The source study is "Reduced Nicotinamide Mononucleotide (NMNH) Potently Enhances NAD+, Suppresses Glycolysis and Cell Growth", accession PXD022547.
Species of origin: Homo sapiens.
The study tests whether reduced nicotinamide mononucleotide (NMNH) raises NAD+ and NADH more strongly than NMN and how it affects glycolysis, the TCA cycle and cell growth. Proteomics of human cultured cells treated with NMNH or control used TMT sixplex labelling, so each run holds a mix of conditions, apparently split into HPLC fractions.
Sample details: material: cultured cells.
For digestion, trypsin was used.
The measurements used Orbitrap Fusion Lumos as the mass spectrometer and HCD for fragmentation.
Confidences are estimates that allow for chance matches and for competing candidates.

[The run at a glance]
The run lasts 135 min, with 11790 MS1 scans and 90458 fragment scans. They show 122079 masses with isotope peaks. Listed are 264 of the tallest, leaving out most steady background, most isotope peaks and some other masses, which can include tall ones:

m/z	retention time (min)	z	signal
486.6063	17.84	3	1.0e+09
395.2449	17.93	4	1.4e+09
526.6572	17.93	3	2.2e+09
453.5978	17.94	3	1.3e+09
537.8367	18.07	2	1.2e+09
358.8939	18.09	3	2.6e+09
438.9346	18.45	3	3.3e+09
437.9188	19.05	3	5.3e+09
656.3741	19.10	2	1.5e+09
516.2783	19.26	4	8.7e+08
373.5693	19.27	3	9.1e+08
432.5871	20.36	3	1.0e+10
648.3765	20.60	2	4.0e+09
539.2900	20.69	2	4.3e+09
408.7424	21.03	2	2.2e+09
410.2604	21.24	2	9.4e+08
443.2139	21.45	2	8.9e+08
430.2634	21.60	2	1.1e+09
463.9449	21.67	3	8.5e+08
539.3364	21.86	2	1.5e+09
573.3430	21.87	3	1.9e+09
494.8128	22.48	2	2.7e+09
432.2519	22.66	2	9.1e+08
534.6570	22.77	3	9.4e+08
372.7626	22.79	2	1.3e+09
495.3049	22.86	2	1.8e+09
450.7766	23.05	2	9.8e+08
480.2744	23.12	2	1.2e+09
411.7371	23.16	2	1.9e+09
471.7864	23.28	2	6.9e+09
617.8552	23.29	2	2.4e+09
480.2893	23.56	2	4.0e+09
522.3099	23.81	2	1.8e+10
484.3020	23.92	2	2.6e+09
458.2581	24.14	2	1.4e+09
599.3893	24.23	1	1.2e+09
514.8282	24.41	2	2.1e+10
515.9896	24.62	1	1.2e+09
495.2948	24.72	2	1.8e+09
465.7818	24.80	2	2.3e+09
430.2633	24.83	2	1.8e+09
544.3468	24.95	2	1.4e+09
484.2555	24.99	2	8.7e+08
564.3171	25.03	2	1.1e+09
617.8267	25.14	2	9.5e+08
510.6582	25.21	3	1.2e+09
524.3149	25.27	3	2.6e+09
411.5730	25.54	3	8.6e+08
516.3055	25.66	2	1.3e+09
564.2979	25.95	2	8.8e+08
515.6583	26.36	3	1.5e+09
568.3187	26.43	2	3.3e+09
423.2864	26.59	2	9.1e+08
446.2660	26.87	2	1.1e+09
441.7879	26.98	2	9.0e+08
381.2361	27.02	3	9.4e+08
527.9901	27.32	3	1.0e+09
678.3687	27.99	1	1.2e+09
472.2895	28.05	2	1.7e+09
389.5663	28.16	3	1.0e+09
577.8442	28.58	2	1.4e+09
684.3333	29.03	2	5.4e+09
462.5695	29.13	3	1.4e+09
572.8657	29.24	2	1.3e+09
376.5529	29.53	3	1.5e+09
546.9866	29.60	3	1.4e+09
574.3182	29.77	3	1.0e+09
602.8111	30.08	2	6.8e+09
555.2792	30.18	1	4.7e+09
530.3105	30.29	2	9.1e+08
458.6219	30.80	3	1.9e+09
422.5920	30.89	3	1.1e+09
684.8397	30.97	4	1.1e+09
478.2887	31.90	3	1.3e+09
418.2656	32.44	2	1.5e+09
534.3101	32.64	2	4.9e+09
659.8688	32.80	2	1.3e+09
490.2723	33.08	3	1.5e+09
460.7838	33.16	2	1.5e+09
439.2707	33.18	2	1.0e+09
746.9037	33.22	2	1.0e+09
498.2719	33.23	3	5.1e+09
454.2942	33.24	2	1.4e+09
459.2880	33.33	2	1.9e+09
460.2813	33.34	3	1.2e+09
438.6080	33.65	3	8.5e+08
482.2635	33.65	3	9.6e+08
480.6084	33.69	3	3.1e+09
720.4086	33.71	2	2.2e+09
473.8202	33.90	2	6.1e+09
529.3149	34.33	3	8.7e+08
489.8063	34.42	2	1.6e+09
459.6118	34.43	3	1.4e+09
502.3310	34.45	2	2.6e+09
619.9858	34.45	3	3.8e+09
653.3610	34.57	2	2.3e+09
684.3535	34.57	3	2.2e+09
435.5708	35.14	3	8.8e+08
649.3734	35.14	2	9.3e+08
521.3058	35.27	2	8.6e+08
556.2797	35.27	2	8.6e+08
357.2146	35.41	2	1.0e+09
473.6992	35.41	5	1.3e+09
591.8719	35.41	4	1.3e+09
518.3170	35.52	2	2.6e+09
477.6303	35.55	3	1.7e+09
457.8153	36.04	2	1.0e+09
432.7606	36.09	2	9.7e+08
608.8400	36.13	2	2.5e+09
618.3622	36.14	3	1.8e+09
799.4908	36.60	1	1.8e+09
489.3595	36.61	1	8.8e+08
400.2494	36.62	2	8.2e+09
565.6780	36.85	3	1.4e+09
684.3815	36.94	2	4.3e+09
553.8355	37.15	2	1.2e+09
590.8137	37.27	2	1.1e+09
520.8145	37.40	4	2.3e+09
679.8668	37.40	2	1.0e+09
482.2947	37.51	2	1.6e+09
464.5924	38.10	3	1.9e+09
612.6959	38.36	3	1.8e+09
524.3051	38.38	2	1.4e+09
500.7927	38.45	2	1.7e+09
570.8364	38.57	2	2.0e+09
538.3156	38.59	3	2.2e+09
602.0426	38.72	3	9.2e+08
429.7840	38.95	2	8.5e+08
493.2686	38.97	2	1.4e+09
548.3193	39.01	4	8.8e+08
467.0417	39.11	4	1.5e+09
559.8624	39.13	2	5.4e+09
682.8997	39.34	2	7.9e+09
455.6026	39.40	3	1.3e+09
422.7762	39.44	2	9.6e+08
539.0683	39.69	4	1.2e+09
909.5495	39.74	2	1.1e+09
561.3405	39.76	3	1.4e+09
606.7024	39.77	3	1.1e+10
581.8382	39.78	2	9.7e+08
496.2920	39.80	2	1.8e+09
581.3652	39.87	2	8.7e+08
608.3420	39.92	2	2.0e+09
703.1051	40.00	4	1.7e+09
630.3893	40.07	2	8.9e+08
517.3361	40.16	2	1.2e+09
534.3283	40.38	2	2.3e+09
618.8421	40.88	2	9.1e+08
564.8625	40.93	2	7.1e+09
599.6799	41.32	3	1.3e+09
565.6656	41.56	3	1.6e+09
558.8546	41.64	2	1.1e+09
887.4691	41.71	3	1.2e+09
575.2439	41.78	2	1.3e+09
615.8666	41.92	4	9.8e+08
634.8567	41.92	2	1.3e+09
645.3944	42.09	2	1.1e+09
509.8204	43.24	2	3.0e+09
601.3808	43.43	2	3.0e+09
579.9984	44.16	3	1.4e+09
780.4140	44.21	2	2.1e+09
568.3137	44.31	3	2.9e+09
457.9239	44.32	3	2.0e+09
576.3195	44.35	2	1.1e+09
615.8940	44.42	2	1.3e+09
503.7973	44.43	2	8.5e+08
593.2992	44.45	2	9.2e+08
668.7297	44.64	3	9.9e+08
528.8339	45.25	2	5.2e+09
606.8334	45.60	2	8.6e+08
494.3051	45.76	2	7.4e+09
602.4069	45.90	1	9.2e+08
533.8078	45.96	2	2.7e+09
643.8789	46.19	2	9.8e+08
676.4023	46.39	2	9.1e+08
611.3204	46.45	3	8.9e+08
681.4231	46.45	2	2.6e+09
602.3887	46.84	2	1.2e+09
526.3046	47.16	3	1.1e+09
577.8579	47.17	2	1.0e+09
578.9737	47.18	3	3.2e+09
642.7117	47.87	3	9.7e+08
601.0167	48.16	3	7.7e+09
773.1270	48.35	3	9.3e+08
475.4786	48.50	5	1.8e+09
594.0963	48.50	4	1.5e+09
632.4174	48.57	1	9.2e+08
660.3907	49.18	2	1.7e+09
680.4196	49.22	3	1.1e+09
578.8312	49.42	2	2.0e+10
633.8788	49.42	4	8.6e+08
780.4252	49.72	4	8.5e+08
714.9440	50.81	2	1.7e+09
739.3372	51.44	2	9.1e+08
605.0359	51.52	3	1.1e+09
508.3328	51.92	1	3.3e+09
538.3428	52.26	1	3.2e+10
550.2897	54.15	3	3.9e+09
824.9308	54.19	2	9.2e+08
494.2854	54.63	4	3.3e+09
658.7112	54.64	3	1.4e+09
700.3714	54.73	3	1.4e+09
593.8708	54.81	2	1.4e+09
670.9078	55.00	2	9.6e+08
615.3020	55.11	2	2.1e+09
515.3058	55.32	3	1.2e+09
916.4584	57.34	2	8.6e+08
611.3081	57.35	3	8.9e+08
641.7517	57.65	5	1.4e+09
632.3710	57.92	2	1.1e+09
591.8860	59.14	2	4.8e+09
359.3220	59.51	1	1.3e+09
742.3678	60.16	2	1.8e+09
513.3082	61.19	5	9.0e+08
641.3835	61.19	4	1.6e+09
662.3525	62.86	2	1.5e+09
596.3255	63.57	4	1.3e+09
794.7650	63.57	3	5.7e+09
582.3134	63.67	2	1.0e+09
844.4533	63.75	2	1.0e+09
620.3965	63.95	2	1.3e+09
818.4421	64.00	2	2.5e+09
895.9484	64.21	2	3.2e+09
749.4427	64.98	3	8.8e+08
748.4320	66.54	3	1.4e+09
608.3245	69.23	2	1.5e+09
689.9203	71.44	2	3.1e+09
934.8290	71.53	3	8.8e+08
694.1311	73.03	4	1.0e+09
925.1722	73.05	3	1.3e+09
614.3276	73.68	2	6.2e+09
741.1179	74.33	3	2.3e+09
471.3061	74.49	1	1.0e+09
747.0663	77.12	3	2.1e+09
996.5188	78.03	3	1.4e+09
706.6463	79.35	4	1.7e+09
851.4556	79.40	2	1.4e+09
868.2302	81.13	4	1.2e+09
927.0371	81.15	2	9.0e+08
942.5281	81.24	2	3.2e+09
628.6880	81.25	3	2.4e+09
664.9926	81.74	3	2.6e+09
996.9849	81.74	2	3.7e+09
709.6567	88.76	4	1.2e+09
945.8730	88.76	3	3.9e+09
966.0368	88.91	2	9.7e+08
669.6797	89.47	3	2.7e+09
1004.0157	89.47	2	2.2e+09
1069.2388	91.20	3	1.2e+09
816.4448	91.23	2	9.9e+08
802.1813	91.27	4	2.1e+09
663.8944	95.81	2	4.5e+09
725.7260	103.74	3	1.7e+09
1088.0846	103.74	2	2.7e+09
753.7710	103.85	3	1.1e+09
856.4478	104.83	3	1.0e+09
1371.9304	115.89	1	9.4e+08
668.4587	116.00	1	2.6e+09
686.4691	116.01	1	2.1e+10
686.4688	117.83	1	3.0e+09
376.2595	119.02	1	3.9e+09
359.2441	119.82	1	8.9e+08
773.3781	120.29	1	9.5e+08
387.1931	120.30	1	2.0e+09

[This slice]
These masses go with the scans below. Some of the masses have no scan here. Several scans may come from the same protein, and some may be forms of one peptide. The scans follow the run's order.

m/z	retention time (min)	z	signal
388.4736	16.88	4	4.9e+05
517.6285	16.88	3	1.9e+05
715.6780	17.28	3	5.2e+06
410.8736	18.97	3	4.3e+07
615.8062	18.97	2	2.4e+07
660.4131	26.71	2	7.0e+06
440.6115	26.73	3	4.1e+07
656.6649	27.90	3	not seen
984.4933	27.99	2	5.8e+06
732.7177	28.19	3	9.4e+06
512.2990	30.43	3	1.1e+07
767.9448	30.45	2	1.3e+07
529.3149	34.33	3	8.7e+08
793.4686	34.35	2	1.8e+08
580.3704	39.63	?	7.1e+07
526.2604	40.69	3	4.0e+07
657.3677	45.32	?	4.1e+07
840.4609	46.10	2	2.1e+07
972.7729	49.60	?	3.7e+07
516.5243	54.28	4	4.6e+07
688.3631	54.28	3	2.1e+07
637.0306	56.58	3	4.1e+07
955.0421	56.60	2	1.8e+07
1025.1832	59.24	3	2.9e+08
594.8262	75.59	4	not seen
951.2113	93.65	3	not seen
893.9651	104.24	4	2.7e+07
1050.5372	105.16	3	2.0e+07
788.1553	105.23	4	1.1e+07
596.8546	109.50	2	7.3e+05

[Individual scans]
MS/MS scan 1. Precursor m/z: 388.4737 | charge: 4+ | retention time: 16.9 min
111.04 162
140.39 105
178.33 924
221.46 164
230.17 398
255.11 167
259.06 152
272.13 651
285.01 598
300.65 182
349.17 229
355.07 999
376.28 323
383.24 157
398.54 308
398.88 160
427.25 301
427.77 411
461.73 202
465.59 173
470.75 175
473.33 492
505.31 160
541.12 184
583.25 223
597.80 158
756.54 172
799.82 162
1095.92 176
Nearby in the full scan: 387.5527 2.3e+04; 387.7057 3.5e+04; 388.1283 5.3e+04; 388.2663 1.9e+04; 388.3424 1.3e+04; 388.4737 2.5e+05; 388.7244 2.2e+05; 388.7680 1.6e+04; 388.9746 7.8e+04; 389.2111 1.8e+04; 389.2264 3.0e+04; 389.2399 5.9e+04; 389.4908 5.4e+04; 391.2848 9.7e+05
Candidate sequences:
- RDDRGPPQRPK[TMT6plex] (very strong, 99%)
From: Eukaryotic translation initiation factor 4B (EIF4B, P23588)
Fragment assignments: 230.17: cleaved tag, 255.11: b2-NH3, 272.13: b2, 300.65: b5(2+), 349.17: b6(2+), 376.28: y1, 427.25: y9(3+), 427.77: y5(2+), 461.73: b8(2+), 465.59: y10(3+), 473.33: y2, 583.25: b5-NH3

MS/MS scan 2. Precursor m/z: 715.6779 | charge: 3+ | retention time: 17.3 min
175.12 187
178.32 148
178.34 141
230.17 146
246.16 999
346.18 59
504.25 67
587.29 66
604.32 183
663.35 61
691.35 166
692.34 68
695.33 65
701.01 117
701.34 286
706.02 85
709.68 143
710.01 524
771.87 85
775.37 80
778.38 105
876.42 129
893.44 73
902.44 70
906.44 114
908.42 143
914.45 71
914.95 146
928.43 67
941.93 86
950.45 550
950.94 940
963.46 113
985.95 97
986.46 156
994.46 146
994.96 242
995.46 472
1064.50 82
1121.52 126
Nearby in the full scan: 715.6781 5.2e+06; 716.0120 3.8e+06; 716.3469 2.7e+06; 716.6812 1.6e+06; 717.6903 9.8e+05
Candidate sequences:
- [TMT6plex]-TGSESSQTGTSTTSSRN[Deamidated]AR (very strong, 98%)
From: Eukaryotic translation initiation factor 4B (EIF4B, P23588)
Fragment assignments: 175.12: y1, 230.17: cleaved tag, 246.16: y2, 346.18: y6(2+), 587.29: y5-NH3, 604.32: b4, 663.35: a5, 691.35: b5, 709.68: prec-H2O(3+), 710.01: prec-NH3(3+), 775.37: y7-NH3, 778.38: b6, 876.42: y8-NH3, 893.44: y8, 906.44: b7, 941.93: b17-NH3(2+), 950.45: b17(2+), 950.94: b17(2+) isotope, 963.46: y9-NH3, 985.95: b18(2+), 986.46: b18(2+) isotope, 1064.50: b9, 1121.52: y11-NH3

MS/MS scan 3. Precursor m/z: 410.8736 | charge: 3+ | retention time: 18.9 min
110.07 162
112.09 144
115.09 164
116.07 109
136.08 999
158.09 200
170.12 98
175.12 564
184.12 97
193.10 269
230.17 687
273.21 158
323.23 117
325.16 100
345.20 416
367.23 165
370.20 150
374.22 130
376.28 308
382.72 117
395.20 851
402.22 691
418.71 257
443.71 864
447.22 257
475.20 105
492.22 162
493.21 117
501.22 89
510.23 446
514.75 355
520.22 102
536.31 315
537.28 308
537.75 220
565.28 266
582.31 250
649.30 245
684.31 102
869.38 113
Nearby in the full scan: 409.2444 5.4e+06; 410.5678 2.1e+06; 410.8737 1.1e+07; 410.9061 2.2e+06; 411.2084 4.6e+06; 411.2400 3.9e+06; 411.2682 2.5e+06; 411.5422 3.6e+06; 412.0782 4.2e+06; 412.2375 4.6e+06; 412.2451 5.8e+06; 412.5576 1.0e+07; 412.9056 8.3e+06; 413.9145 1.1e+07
Candidate sequences:
- [TMT6plex]-DGYRDGYR (very strong, 99%)
From: Eukaryotic translation initiation factor 4B (EIF4B, P23588)
Fragment assignments: 112.09: immonium R-NH3, 136.08: immonium Y, 158.09: y1-NH3, 175.12: y1, 230.17: cleaved tag, 325.16: y5-NH3(2+), 345.20: b1, 374.22: a2, 395.20: y3, 402.22: b2, 418.71: b5(2+), 443.71: y7(2+), 447.22: b6(2+), 492.22: y4-H2O, 493.21: y4-NH3, 510.23: y4, 537.28: a3, 565.28: b3, 649.30: y5-NH3, 869.38: y7-NH3

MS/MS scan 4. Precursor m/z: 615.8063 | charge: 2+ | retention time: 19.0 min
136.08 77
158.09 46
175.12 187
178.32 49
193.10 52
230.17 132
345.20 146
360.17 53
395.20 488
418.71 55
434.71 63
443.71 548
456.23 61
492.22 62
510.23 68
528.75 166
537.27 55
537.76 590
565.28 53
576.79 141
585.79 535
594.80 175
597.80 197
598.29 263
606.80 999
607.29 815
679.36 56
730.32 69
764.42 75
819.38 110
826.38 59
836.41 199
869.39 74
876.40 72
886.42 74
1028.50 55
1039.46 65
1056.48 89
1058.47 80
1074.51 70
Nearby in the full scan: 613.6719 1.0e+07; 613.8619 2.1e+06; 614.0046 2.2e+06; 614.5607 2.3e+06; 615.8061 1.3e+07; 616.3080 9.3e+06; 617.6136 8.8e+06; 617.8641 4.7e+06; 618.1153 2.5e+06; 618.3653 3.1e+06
The same neutral mass as scan 3, in a different charge state and at about the same time. Shared peaks include scan 3's b1, b3, b5(2+), y1, y3, y4 and y7(2+).
Candidate sequences:
- [TMT6plex]-DGYRDGYR (very strong, 98%)
From: Eukaryotic translation initiation factor 4B (EIF4B, P23588)
Fragment assignments: 136.08: immonium Y, 158.09: y1-NH3, 175.12: y1, 230.17: cleaved tag, 345.20: b1, 395.20: y3, 418.71: b5(2+), 434.71: y7-H2O(2+), 443.71: y7(2+), 492.22: y4-H2O, 510.23: y4, 528.75: b7(2+), 565.28: b3, 606.80: prec-H2O(2+), 607.29: prec-NH3(2+), 819.38: b5-NH3, 836.41: b5, 869.39: y7-NH3, 876.40: b6-NH3, 886.42: y7, 1039.46: b7-NH3

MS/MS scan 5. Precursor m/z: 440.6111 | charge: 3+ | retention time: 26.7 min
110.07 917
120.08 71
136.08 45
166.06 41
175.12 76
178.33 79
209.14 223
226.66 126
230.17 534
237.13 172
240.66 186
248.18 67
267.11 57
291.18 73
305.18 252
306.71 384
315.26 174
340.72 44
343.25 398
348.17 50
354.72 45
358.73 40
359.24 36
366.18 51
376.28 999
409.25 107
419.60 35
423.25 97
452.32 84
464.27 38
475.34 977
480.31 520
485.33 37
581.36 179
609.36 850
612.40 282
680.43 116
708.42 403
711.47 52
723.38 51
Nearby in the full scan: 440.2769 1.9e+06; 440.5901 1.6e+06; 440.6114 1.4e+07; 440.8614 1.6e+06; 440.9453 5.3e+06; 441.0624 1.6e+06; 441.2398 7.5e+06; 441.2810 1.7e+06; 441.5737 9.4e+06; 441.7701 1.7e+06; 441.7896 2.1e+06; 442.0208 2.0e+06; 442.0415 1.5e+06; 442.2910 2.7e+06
Candidate sequences:
- [TMT6plex]-IHEVHVK[TMT6plex] (very strong, 99%)
From: FAD-dependent oxidoreductase domain-containing protein 1 (FOXRED1, Q96CU9)
Fragment assignments: 110.07: immonium H, 209.14: int(VH-CO), 230.17: cleaved tag, 237.13: int(VH), 240.66: b2(2+), 267.11: int(HE), 305.18: b3(2+), 306.71: y3(2+), 315.26: a1, 343.25: b1, 348.17: int(HEV-H2O), 354.72: b4(2+), 366.18: int(HEV), 376.28: y1, 423.25: b5(2+), 452.32: a2, 475.34: y2, 480.31: b2, 581.36: a3, 609.36: b3, 612.40: y3, 680.43: a4, 708.42: b4, 711.47: y4

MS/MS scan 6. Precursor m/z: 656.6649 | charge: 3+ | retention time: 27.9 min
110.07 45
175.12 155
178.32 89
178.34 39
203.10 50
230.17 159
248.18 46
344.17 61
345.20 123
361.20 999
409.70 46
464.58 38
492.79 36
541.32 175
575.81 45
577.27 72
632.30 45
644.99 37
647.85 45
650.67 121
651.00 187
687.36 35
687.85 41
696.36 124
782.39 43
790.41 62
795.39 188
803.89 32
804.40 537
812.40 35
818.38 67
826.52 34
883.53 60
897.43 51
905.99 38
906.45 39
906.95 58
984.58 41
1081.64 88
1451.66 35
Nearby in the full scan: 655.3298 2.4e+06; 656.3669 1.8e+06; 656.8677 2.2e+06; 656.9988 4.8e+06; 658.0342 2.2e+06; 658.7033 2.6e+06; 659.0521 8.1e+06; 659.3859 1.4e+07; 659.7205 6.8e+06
Candidate sequences:
- [TMT6plex]-N[Deamidated]RDSDK[TMT6plex]TDTDWR (moderate, 80%)
- other (very weak, 20%)
From: Eukaryotic translation initiation factor 4B (EIF4B, P23588), if the peptide is right
Fragment assignments: 175.12: y1, 230.17: cleaved tag, 344.17: y2-NH3, 345.20: b1, 361.20: y2, 409.70: b5(2+), 575.81: y7(2+), 577.27: y4, 650.67: prec-H2O(3+), 651.00: prec-NH3(3+), 687.36: b8-H2O(2+), 687.85: b8-NH3(2+), 696.36: b8(2+), 795.39: b10-H2O(2+), 803.89: y11-NH3(2+), 804.40: b10(2+), 812.40: y11(2+), 818.38: b5

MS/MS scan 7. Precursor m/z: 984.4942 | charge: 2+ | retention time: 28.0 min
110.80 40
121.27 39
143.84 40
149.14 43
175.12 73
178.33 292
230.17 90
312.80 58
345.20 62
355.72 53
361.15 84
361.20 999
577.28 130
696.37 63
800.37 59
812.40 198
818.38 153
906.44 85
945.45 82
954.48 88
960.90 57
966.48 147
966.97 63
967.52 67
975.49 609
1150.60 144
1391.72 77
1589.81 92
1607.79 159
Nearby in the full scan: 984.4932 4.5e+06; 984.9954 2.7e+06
Candidate sequences:
- [TMT6plex]-N[Deamidated]RDSDK[TMT6plex]TDTDWR (moderate, 75%)
- other (very weak, 25%)
From: Eukaryotic translation initiation factor 4B (EIF4B, P23588), if the peptide is right
Fragment assignments: 175.12: y1, 230.17: cleaved tag, 345.20: b1, 361.20: y2, 577.28: y4, 696.37: b8(2+), 800.37: b5-H2O, 812.40: y11(2+), 818.38: b5, 975.49: prec-H2O(2+), 1150.60: y7, 1391.72: b8, 1607.79: b10

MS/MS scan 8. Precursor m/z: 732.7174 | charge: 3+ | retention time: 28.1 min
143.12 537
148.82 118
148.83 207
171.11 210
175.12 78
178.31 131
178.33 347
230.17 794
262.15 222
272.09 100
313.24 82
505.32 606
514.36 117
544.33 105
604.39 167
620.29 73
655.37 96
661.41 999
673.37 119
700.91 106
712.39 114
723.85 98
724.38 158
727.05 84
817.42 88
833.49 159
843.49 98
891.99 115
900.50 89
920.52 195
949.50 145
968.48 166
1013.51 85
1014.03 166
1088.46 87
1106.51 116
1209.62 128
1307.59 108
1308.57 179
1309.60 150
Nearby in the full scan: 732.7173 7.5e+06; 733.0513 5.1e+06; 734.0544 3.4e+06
Candidate sequences:
- AVEDAK[TMT6plex]GSSSDSTAGVK[TMT6plex]E (very strong, 99%)
From: Actin-histidine N-methyltransferase (SETD3, Q86TU7)
Fragment assignments: 143.12: a2, 171.11: b2, 230.17: cleaved tag, 505.32: y2, 514.36: int(GVK[TMT6plex]), 544.33: int(DAK[TMT6plex]), 604.39: y3, 661.41: y4, 673.37: int(EDAK[TMT6plex]), 723.85: b13-H2O(2+), 727.05: prec-NH3(3+), 833.49: y6, 843.49: b6, 900.50: b7, 920.52: y7, 1013.51: y16(2+), 1209.62: y10

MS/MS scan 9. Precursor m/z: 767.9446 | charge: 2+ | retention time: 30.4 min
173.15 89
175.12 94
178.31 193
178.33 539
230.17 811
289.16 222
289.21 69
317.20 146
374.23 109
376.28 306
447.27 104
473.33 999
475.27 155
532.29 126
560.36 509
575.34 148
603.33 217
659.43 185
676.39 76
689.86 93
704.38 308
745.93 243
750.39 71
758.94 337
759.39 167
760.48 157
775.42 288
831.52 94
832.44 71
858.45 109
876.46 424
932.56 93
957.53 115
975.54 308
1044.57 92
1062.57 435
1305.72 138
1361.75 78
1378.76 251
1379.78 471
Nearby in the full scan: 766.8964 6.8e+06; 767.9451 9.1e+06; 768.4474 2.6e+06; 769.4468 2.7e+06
Candidate sequences:
- [TMT6plex]-SGTGATATVSPK[TMT6plex] (very strong, 99%)
From: Actin-histidine N-methyltransferase (SETD3, Q86TU7)
Fragment assignments: 230.17: cleaved tag, 289.21: a1, 317.20: b1, 374.23: b2, 376.28: y1, 447.27: a3, 473.33: y2, 475.27: b3, 532.29: b4, 560.36: y3, 575.34: a5, 603.33: b5, 659.43: y4, 676.39: a6, 704.38: b6, 758.94: prec-H2O(2+), 760.48: y5, 775.42: b7, 831.52: y6, 858.45: b8-H2O, 876.46: b8, 932.56: y7, 957.53: b9-H2O, 975.54: b9, 1062.57: b10

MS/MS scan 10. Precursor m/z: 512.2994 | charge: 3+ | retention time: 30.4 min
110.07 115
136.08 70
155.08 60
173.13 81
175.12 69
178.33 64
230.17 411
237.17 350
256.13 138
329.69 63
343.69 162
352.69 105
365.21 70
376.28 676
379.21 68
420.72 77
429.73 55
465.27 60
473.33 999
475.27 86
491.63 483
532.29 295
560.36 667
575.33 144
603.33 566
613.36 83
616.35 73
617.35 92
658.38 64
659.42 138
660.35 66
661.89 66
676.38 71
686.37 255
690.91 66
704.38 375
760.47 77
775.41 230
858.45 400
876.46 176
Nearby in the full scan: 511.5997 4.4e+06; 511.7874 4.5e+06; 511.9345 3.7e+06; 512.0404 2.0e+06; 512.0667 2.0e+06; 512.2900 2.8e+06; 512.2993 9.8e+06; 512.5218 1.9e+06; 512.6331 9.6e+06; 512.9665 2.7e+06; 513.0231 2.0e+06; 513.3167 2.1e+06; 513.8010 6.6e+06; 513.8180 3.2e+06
Same neutral mass as scan 9, in a different charge state and at about the same time. Shared peaks include that scan's b5, b6, b7, b8, y1, y2, y3 and y5.
Candidate sequences:
- [TMT6plex]-SGTGATATVSPK[TMT6plex] (very strong, 99%)
From: Actin-histidine N-methyltransferase (SETD3, Q86TU7)
Fragment assignments: 230.17: cleaved tag, 237.17: y2(2+), 376.28: y1, 473.33: y2, 475.27: b3, 532.29: b4, 560.36: y3, 575.33: a5, 603.33: b5, 676.38: a6, 686.37: b6-H2O, 704.38: b6, 760.47: y5, 775.41: b7, 858.45: b8-H2O, 876.46: b8

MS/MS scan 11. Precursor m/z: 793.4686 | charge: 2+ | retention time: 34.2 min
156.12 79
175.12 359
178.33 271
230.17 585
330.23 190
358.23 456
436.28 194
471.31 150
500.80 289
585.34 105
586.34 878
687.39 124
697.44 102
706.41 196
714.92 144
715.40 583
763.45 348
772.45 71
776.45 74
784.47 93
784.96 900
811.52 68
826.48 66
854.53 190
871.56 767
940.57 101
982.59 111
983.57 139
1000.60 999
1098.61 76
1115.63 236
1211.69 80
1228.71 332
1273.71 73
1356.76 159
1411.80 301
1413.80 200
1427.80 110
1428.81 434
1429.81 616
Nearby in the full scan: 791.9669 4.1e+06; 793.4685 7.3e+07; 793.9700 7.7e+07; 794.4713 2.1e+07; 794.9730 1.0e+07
Candidate sequences:
- [TMT6plex]-QLDEPK[TMT6plex]LER (very strong, 99%)
From: Eukaryotic translation initiation factor 4B (EIF4B, P23588)
Fragment assignments: 175.12: y1, 230.17: cleaved tag, 330.23: a1, 358.23: b1, 436.28: y5(2+), 471.31: b2, 500.80: y6(2+), 585.34: b6(2+), 586.34: b3, 706.41: b8(2+), 784.47: prec-H2O(2+), 784.96: prec-NH3(2+), 854.53: y5-NH3, 871.56: y5, 982.59: y6-H2O, 983.57: y6-NH3, 1000.60: y6, 1098.61: y7-NH3, 1115.63: y7, 1211.69: y8-NH3, 1228.71: y8

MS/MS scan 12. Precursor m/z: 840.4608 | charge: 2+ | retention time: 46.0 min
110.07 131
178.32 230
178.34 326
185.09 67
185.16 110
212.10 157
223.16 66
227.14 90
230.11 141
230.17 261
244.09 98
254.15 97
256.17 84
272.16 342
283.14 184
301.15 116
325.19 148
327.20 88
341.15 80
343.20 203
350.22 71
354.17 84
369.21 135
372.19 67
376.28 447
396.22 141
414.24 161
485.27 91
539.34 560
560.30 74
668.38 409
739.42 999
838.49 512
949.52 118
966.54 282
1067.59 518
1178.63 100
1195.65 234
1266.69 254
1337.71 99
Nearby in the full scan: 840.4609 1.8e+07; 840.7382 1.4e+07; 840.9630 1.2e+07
Candidate sequences:
- SALAAAQTQVAEYK[TMT6plex] (very strong, 99%)
From: Golgi integral membrane protein 4 (GOLIM4, O00461)
Fragment assignments: 212.10: int(QT-H2O), 230.11: int(QT), 230.17: cleaved tag, 254.15: b3-H2O, 256.17: int(ALA), 272.16: b3, 283.14: int(AQT-H2O), 301.15: int(AQT), 325.19: b4-H2O, 327.20: int(ALAA), 343.20: b4, 372.19: int(AAQT), 376.28: y1, 396.22: b5-H2O, 414.24: b5, 485.27: b6, 539.34: y2, 668.38: y3, 739.42: y4, 838.49: y5, 949.52: y6-NH3, 966.54: y6, 1067.59: y7, 1178.63: y8-NH3, 1195.65: y8, 1266.69: y9, 1337.71: y10

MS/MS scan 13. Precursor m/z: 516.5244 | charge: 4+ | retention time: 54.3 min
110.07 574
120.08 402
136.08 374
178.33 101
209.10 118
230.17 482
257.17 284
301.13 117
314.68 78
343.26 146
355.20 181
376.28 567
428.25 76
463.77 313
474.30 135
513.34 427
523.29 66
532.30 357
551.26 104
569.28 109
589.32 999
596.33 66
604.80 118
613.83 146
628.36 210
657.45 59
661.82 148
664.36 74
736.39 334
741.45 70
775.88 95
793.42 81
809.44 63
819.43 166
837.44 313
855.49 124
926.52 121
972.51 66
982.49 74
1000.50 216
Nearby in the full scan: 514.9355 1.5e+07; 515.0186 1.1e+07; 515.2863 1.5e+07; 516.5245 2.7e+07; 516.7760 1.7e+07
Candidate sequences:
- [TMT6plex]-LMDFTYHANIDHK[TMT6plex] (very strong, 99%)
From: Zinc finger CCCH domain-containing protein 7A (ZC3H7A, Q8IWR0)
Fragment assignments: 110.07: immonium H, 120.08: immonium F, 136.08: immonium Y, 209.10: int(HA), 230.17: cleaved tag, 257.17: y2(2+), 301.13: int(YH), 314.68: y3(2+), 343.26: b1, 355.20: y7(3+), 376.28: y1, 428.25: y5(2+), 463.77: y6(2+), 474.30: b2, 513.34: y2, 523.29: y7-H2O(2+), 532.30: y7(2+), 569.28: b7(2+), 589.32: b3, 604.80: b8(2+), 613.83: y8(2+), 628.36: y3, 661.82: b9(2+), 664.36: y9(2+), 736.39: b4, 741.45: y4, 775.88: b11(2+), 809.44: a5, 819.43: b5-H2O, 837.44: b5, 855.49: y5, 926.52: y6, 972.51: a6, 982.49: b6-H2O, 1000.50: b6

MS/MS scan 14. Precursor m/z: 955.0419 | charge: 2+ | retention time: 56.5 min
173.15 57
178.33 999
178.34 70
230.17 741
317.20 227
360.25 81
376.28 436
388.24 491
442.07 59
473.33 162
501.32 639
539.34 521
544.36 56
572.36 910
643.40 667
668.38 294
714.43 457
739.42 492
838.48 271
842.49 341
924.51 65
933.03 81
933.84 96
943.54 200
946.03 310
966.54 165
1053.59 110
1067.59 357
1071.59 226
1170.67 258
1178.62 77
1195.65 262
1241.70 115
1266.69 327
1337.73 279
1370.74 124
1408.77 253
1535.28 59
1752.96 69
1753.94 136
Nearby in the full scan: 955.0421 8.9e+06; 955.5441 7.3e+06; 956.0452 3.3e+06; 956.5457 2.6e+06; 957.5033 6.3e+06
Against scan 12, the neutral mass is about 229.16 Da heavier. Recurring here: scan 12's y3, y4, y5, y6, y7, y8, y9 and y10. Moved by the same mass: scan 12's b3 to 501.32, b4 to 572.36, b5 to 643.40, b6 to 714.43.
Candidate sequences:
- [TMT6plex]-SALAAAQTQVAEYK[TMT6plex] (very strong, 99%)
From: Golgi integral membrane protein 4 (GOLIM4, O00461)
Fragment assignments: 230.17: cleaved tag, 317.20: b1, 360.25: a2, 376.28: y1, 388.24: b2, 473.33: a3, 501.32: b3, 539.34: y2, 572.36: b4, 643.40: b5, 668.38: y3, 714.43: b6, 739.42: y4, 838.48: y5, 842.49: b7, 943.54: b8, 946.03: prec-H2O(2+), 966.54: y6, 1053.59: b9-H2O, 1067.59: y7, 1071.59: b9, 1170.67: b10, 1178.62: y8-NH3, 1195.65: y8, 1241.70: b11, 1266.69: y9, 1337.73: y10, 1370.74: b12, 1408.77: y11

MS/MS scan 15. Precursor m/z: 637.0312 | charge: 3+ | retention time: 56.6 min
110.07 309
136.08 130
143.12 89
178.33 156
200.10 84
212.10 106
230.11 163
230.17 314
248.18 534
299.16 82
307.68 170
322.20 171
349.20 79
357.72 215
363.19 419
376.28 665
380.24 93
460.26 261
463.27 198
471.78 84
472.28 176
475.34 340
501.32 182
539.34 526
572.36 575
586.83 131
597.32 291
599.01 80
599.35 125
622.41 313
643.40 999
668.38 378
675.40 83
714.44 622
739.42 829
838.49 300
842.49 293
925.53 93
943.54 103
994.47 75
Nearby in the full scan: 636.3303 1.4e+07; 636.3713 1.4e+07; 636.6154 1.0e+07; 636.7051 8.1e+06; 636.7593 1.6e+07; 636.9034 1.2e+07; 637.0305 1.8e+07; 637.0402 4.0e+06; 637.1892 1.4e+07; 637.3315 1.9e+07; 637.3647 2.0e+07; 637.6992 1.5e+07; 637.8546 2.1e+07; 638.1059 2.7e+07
The same neutral mass as scan 14, at another charge and at about the same time. The peaks in common include that scan's b6, b7, b8, y1, y2, y3, y4 and y5.
Candidate sequences:
- [TMT6plex]-SALAAAQTQVAEYK[TMT6plex] (very strong, 99%)
From: Golgi integral membrane protein 4 (GOLIM4, O00461)
Fragment assignments: 136.08: immonium Y, 200.10: int(AQ), 212.10: int(QT-H2O), 230.11: int(QT), 230.17: cleaved tag, 376.28: y1, 501.32: b3, 539.34: y2, 572.36: b4, 643.40: b5, 668.38: y3, 714.44: b6, 739.42: y4, 838.49: y5, 842.49: b7, 925.53: b8-H2O, 943.54: b8

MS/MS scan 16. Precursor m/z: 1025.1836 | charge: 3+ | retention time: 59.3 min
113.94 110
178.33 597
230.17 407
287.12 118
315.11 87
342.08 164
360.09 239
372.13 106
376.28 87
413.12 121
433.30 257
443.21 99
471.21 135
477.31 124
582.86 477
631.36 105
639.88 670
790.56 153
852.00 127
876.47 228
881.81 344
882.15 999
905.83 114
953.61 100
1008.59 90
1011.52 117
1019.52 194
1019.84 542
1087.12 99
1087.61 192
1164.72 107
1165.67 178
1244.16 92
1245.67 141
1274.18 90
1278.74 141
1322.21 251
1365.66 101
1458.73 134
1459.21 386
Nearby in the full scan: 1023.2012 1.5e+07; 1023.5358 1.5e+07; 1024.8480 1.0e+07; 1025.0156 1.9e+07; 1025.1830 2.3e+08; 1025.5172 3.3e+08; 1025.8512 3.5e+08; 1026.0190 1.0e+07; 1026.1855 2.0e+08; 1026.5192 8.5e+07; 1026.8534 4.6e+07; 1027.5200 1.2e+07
Candidate sequences: not identified

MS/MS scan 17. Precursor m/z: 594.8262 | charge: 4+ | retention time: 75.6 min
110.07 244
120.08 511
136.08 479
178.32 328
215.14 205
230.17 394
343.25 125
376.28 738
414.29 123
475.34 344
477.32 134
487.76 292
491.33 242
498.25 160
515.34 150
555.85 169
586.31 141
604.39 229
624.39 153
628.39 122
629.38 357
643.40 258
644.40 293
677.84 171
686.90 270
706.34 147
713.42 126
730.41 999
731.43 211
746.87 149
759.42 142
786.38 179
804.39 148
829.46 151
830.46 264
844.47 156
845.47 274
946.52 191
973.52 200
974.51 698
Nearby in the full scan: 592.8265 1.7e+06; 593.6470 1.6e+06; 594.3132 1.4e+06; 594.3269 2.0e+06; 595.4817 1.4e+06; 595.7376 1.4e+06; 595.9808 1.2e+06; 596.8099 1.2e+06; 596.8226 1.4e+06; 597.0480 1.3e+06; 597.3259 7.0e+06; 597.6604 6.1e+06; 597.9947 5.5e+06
Candidate sequences:
- TPGFSVQSISDFEK[TMT6plex]FTK[TMT6plex] (very strong, 99%)
From: Protein AATF (AATF, Q9NY61)
Fragment assignments: 120.08: immonium F, 230.17: cleaved tag, 376.28: y1, 477.32: y2, 491.33: y4(2+), 555.85: y5(2+), 624.39: y3, 629.38: y6(2+), 686.90: y7(2+), 730.41: y8(2+), 786.38: b8-H2O, 804.39: b8, 830.46: y10(2+)

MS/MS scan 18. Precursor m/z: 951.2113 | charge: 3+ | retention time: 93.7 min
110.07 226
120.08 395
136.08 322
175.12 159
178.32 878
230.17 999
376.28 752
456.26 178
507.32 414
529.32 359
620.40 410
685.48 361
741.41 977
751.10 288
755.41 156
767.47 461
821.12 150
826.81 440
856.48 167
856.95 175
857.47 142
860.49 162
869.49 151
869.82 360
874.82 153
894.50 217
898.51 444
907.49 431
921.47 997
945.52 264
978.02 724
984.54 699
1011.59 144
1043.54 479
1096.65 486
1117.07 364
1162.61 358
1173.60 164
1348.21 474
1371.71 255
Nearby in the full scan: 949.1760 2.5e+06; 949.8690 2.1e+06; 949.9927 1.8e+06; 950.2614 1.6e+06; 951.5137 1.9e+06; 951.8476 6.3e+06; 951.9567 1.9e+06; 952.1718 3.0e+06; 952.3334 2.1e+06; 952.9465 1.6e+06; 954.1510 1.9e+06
Candidate sequences: no confident match
Seems to contain ions of: [TMT6plex]-GLEPERIIGATDSSGELMFLMK[TMT6plex]/3 at m/z 951.51, with 376.28: y1, 507.32: y2, 529.32: b3, 620.40: y3, 755.41: b5, 767.47: y4, 898.51: y5, 1011.59: y6

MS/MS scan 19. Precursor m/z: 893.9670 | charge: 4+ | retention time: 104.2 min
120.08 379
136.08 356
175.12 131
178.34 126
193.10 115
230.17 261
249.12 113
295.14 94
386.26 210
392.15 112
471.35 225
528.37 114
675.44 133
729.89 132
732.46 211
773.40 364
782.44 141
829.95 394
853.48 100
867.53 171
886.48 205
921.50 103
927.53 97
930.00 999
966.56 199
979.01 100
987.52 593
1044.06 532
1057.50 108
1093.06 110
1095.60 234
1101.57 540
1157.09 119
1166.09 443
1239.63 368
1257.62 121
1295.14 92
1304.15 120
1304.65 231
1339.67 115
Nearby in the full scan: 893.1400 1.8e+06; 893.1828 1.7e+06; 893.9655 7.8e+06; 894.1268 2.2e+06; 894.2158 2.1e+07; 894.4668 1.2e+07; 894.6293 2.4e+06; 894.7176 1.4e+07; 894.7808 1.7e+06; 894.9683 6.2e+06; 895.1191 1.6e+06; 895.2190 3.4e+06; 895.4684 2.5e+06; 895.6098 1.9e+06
Candidate sequences:
- LK[TMT6plex]GFGYAEFEDLDSLLSALSLNEESLGNRR (very strong, 99%)
From: Eukaryotic translation initiation factor 4B (EIF4B, P23588)
Fragment assignments: 120.08: immonium F, 136.08: immonium Y, 175.12: y1, 230.17: cleaved tag, 392.15: int(FED), 471.35: b2, 528.37: b3, 675.44: b4, 729.89: y13(2+), 732.46: b5, 773.40: y14(2+), 829.95: y15(2+), 886.48: y16(2+), 930.00: y17(2+), 966.56: b7, 979.01: y18-NH3(2+), 987.52: y18(2+), 1044.06: y19(2+), 1057.50: y9-NH3, 1093.06: y20-NH3(2+), 1095.60: b8, 1101.57: y20(2+), 1157.09: y21-H2O(2+), 1166.09: y21(2+), 1239.63: y22(2+), 1257.62: y11-NH3, 1295.14: y23-H2O(2+), 1304.15: y23(2+), 1304.65: y23(2+) isotope, 1339.67: y24(2+)

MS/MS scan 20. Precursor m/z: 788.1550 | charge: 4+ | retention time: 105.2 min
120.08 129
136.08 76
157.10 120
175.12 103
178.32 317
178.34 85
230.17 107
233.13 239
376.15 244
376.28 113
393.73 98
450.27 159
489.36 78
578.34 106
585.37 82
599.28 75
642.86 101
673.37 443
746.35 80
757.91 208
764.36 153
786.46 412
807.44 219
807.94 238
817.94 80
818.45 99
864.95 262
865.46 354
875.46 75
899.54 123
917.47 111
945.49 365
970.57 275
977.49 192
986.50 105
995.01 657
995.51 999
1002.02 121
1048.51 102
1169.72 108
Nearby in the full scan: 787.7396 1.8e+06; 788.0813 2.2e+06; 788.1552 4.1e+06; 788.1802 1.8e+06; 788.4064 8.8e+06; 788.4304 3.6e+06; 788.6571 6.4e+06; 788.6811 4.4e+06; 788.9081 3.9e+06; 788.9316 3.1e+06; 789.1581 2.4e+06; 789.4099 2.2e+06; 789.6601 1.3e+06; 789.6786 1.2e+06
Candidate sequences:
- SPPYTAFLGNLPYDVTEESIK[TMT6plex]EFFR (strong, 90%)
From: Eukaryotic translation initiation factor 4B (EIF4B, P23588)
Fragment assignments: 120.08: immonium F, 136.08: immonium Y, 157.10: a2, 175.12: y1, 230.17: cleaved tag, 376.15: int(PYD), 578.34: y7(2+), 599.28: b6-H2O, 642.86: y8(2+), 746.35: b7-H2O, 757.91: y10(2+), 764.36: b7, 807.44: y11(2+), 807.94: y11(2+) isotope, 864.95: y12(2+), 865.46: y12(2+) isotope, 986.50: y14-NH3(2+), 995.01: y14(2+), 995.51: y14(2+) isotope, 1048.51: b10

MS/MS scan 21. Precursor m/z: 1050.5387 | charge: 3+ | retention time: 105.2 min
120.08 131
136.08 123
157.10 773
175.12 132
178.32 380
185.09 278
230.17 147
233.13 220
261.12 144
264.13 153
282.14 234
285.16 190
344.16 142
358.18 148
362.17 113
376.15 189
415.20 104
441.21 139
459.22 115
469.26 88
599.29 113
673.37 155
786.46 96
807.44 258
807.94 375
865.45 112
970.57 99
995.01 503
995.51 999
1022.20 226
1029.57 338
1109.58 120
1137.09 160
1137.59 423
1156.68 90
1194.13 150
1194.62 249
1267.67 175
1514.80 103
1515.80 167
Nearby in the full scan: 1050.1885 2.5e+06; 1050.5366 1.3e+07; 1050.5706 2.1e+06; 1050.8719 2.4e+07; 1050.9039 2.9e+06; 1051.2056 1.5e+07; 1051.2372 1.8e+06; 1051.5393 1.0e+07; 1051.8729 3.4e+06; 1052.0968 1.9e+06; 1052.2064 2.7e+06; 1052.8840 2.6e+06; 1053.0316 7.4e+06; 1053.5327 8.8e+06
The same neutral mass as scan 20, at another charge and at about the same time. Shared peaks include that scan's y1, y11(2+) and y14(2+).
Candidate sequences:
- SPPYTAFLGNLPYDVTEESIK[TMT6plex]EFFR (strong, 90%)
From: Eukaryotic translation initiation factor 4B (EIF4B, P23588)
Fragment assignments: 120.08: immonium F, 136.08: immonium Y, 157.10: a2, 175.12: y1, 185.09: b2, 230.17: cleaved tag, 264.13: b3-H2O, 282.14: b3, 285.16: int(LGN), 344.16: int(PYT-H2O), 358.18: int(PPY), 362.17: int(PYT), 376.15: int(PYD), 459.22: int(PPYT), 469.26: y3, 807.44: y11(2+), 807.94: y11(2+) isotope, 995.01: y14(2+), 995.51: y14(2+) isotope, 1137.09: y17(2+), 1137.59: y17(2+) isotope, 1514.80: y10, 1515.80: y10 isotope

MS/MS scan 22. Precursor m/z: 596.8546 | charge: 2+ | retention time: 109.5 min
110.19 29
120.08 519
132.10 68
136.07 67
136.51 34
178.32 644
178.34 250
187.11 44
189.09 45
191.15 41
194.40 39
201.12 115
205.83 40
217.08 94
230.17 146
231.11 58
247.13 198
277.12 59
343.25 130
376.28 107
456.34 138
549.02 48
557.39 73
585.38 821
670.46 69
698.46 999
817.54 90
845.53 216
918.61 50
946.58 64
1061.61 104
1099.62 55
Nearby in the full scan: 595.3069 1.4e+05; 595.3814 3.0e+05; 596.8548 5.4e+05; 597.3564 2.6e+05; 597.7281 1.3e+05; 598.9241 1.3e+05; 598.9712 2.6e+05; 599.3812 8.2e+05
Candidate sequences:
- [TMT6plex]-LLELFTDL (very strong, 99%)
From: BRO1 domain-containing protein BROX (BROX, Q5VW32)
Fragment assignments: 120.08: immonium F, 132.10: y1, 189.09: int(TD-CO), 217.08: int(TD), 230.17: cleaved tag, 247.13: y2, 343.25: b1, 456.34: b2, 557.39: a3, 585.38: b3, 670.46: a4, 698.46: b4, 817.54: a5, 845.53: b5, 946.58: b6, 1061.61: b7

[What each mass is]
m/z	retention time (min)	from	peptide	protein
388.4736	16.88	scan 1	RDDRGPPQRPK[TMT6plex]	EIF4B
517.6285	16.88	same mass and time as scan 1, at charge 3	RDDRGPPQRPK[TMT6plex]	EIF4B
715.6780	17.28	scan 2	[TMT6plex]-TGSESSQTGTSTTSSRN[Deamidated]AR	EIF4B
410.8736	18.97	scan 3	[TMT6plex]-DGYRDGYR	EIF4B
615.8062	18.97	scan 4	[TMT6plex]-DGYRDGYR	EIF4B
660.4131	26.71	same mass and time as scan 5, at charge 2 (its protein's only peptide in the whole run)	[TMT6plex]-IHEVHVK[TMT6plex]	FOXRED1 (rests on one peptide)
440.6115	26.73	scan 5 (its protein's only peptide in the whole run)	[TMT6plex]-IHEVHVK[TMT6plex]	FOXRED1 (rests on one peptide)
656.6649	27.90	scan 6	[TMT6plex]-N[Deamidated]RDSDK[TMT6plex]TDTDWR (uncertain)	EIF4B, if the peptide is right
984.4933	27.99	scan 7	[TMT6plex]-N[Deamidated]RDSDK[TMT6plex]TDTDWR (uncertain)	EIF4B, if the peptide is right
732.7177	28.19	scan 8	AVEDAK[TMT6plex]GSSSDSTAGVK[TMT6plex]E	SETD3
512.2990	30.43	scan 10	[TMT6plex]-SGTGATATVSPK[TMT6plex]	SETD3
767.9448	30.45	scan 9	[TMT6plex]-SGTGATATVSPK[TMT6plex]	SETD3
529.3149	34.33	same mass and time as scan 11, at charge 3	[TMT6plex]-QLDEPK[TMT6plex]LER	EIF4B
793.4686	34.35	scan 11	[TMT6plex]-QLDEPK[TMT6plex]LER	EIF4B
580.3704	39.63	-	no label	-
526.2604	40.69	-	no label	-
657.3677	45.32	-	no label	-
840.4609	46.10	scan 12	SALAAAQTQVAEYK[TMT6plex]	GOLIM4
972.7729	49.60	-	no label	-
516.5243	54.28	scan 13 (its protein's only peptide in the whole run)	[TMT6plex]-LMDFTYHANIDHK[TMT6plex]	ZC3H7A (rests on one peptide)
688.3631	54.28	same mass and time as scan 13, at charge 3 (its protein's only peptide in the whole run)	[TMT6plex]-LMDFTYHANIDHK[TMT6plex]	ZC3H7A (rests on one peptide)
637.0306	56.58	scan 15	[TMT6plex]-SALAAAQTQVAEYK[TMT6plex]	GOLIM4
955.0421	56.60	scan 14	[TMT6plex]-SALAAAQTQVAEYK[TMT6plex]	GOLIM4
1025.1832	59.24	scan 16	no label	-
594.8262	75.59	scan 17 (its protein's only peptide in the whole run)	TPGFSVQSISDFEK[TMT6plex]FTK[TMT6plex]	AATF (rests on one peptide)
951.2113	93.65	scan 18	no label	-
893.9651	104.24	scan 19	LK[TMT6plex]GFGYAEFEDLDSLLSALSLNEESLGNRR	EIF4B
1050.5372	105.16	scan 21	SPPYTAFLGNLPYDVTEESIK[TMT6plex]EFFR	EIF4B
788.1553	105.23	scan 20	SPPYTAFLGNLPYDVTEESIK[TMT6plex]EFFR	EIF4B
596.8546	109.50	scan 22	[TMT6plex]-LLELFTDL	BROX

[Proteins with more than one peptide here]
- Scans 1, 2, 3, 4, 11, 19, 20 and 21: 6 peptides of Eukaryotic translation initiation factor 4B (EIF4B, P23588). These scans cover residues 93-117, 136-165, 235-242, 323-333, 390-398 and 420-438 of its 611 residues. Scans 6 and 7 may belong here too.
- Scans 8, 9 and 10: 2 peptides of Actin-histidine N-methyltransferase (SETD3, Q86TU7). These scans cover residues 12-23 and 577-594 of its 594 residues.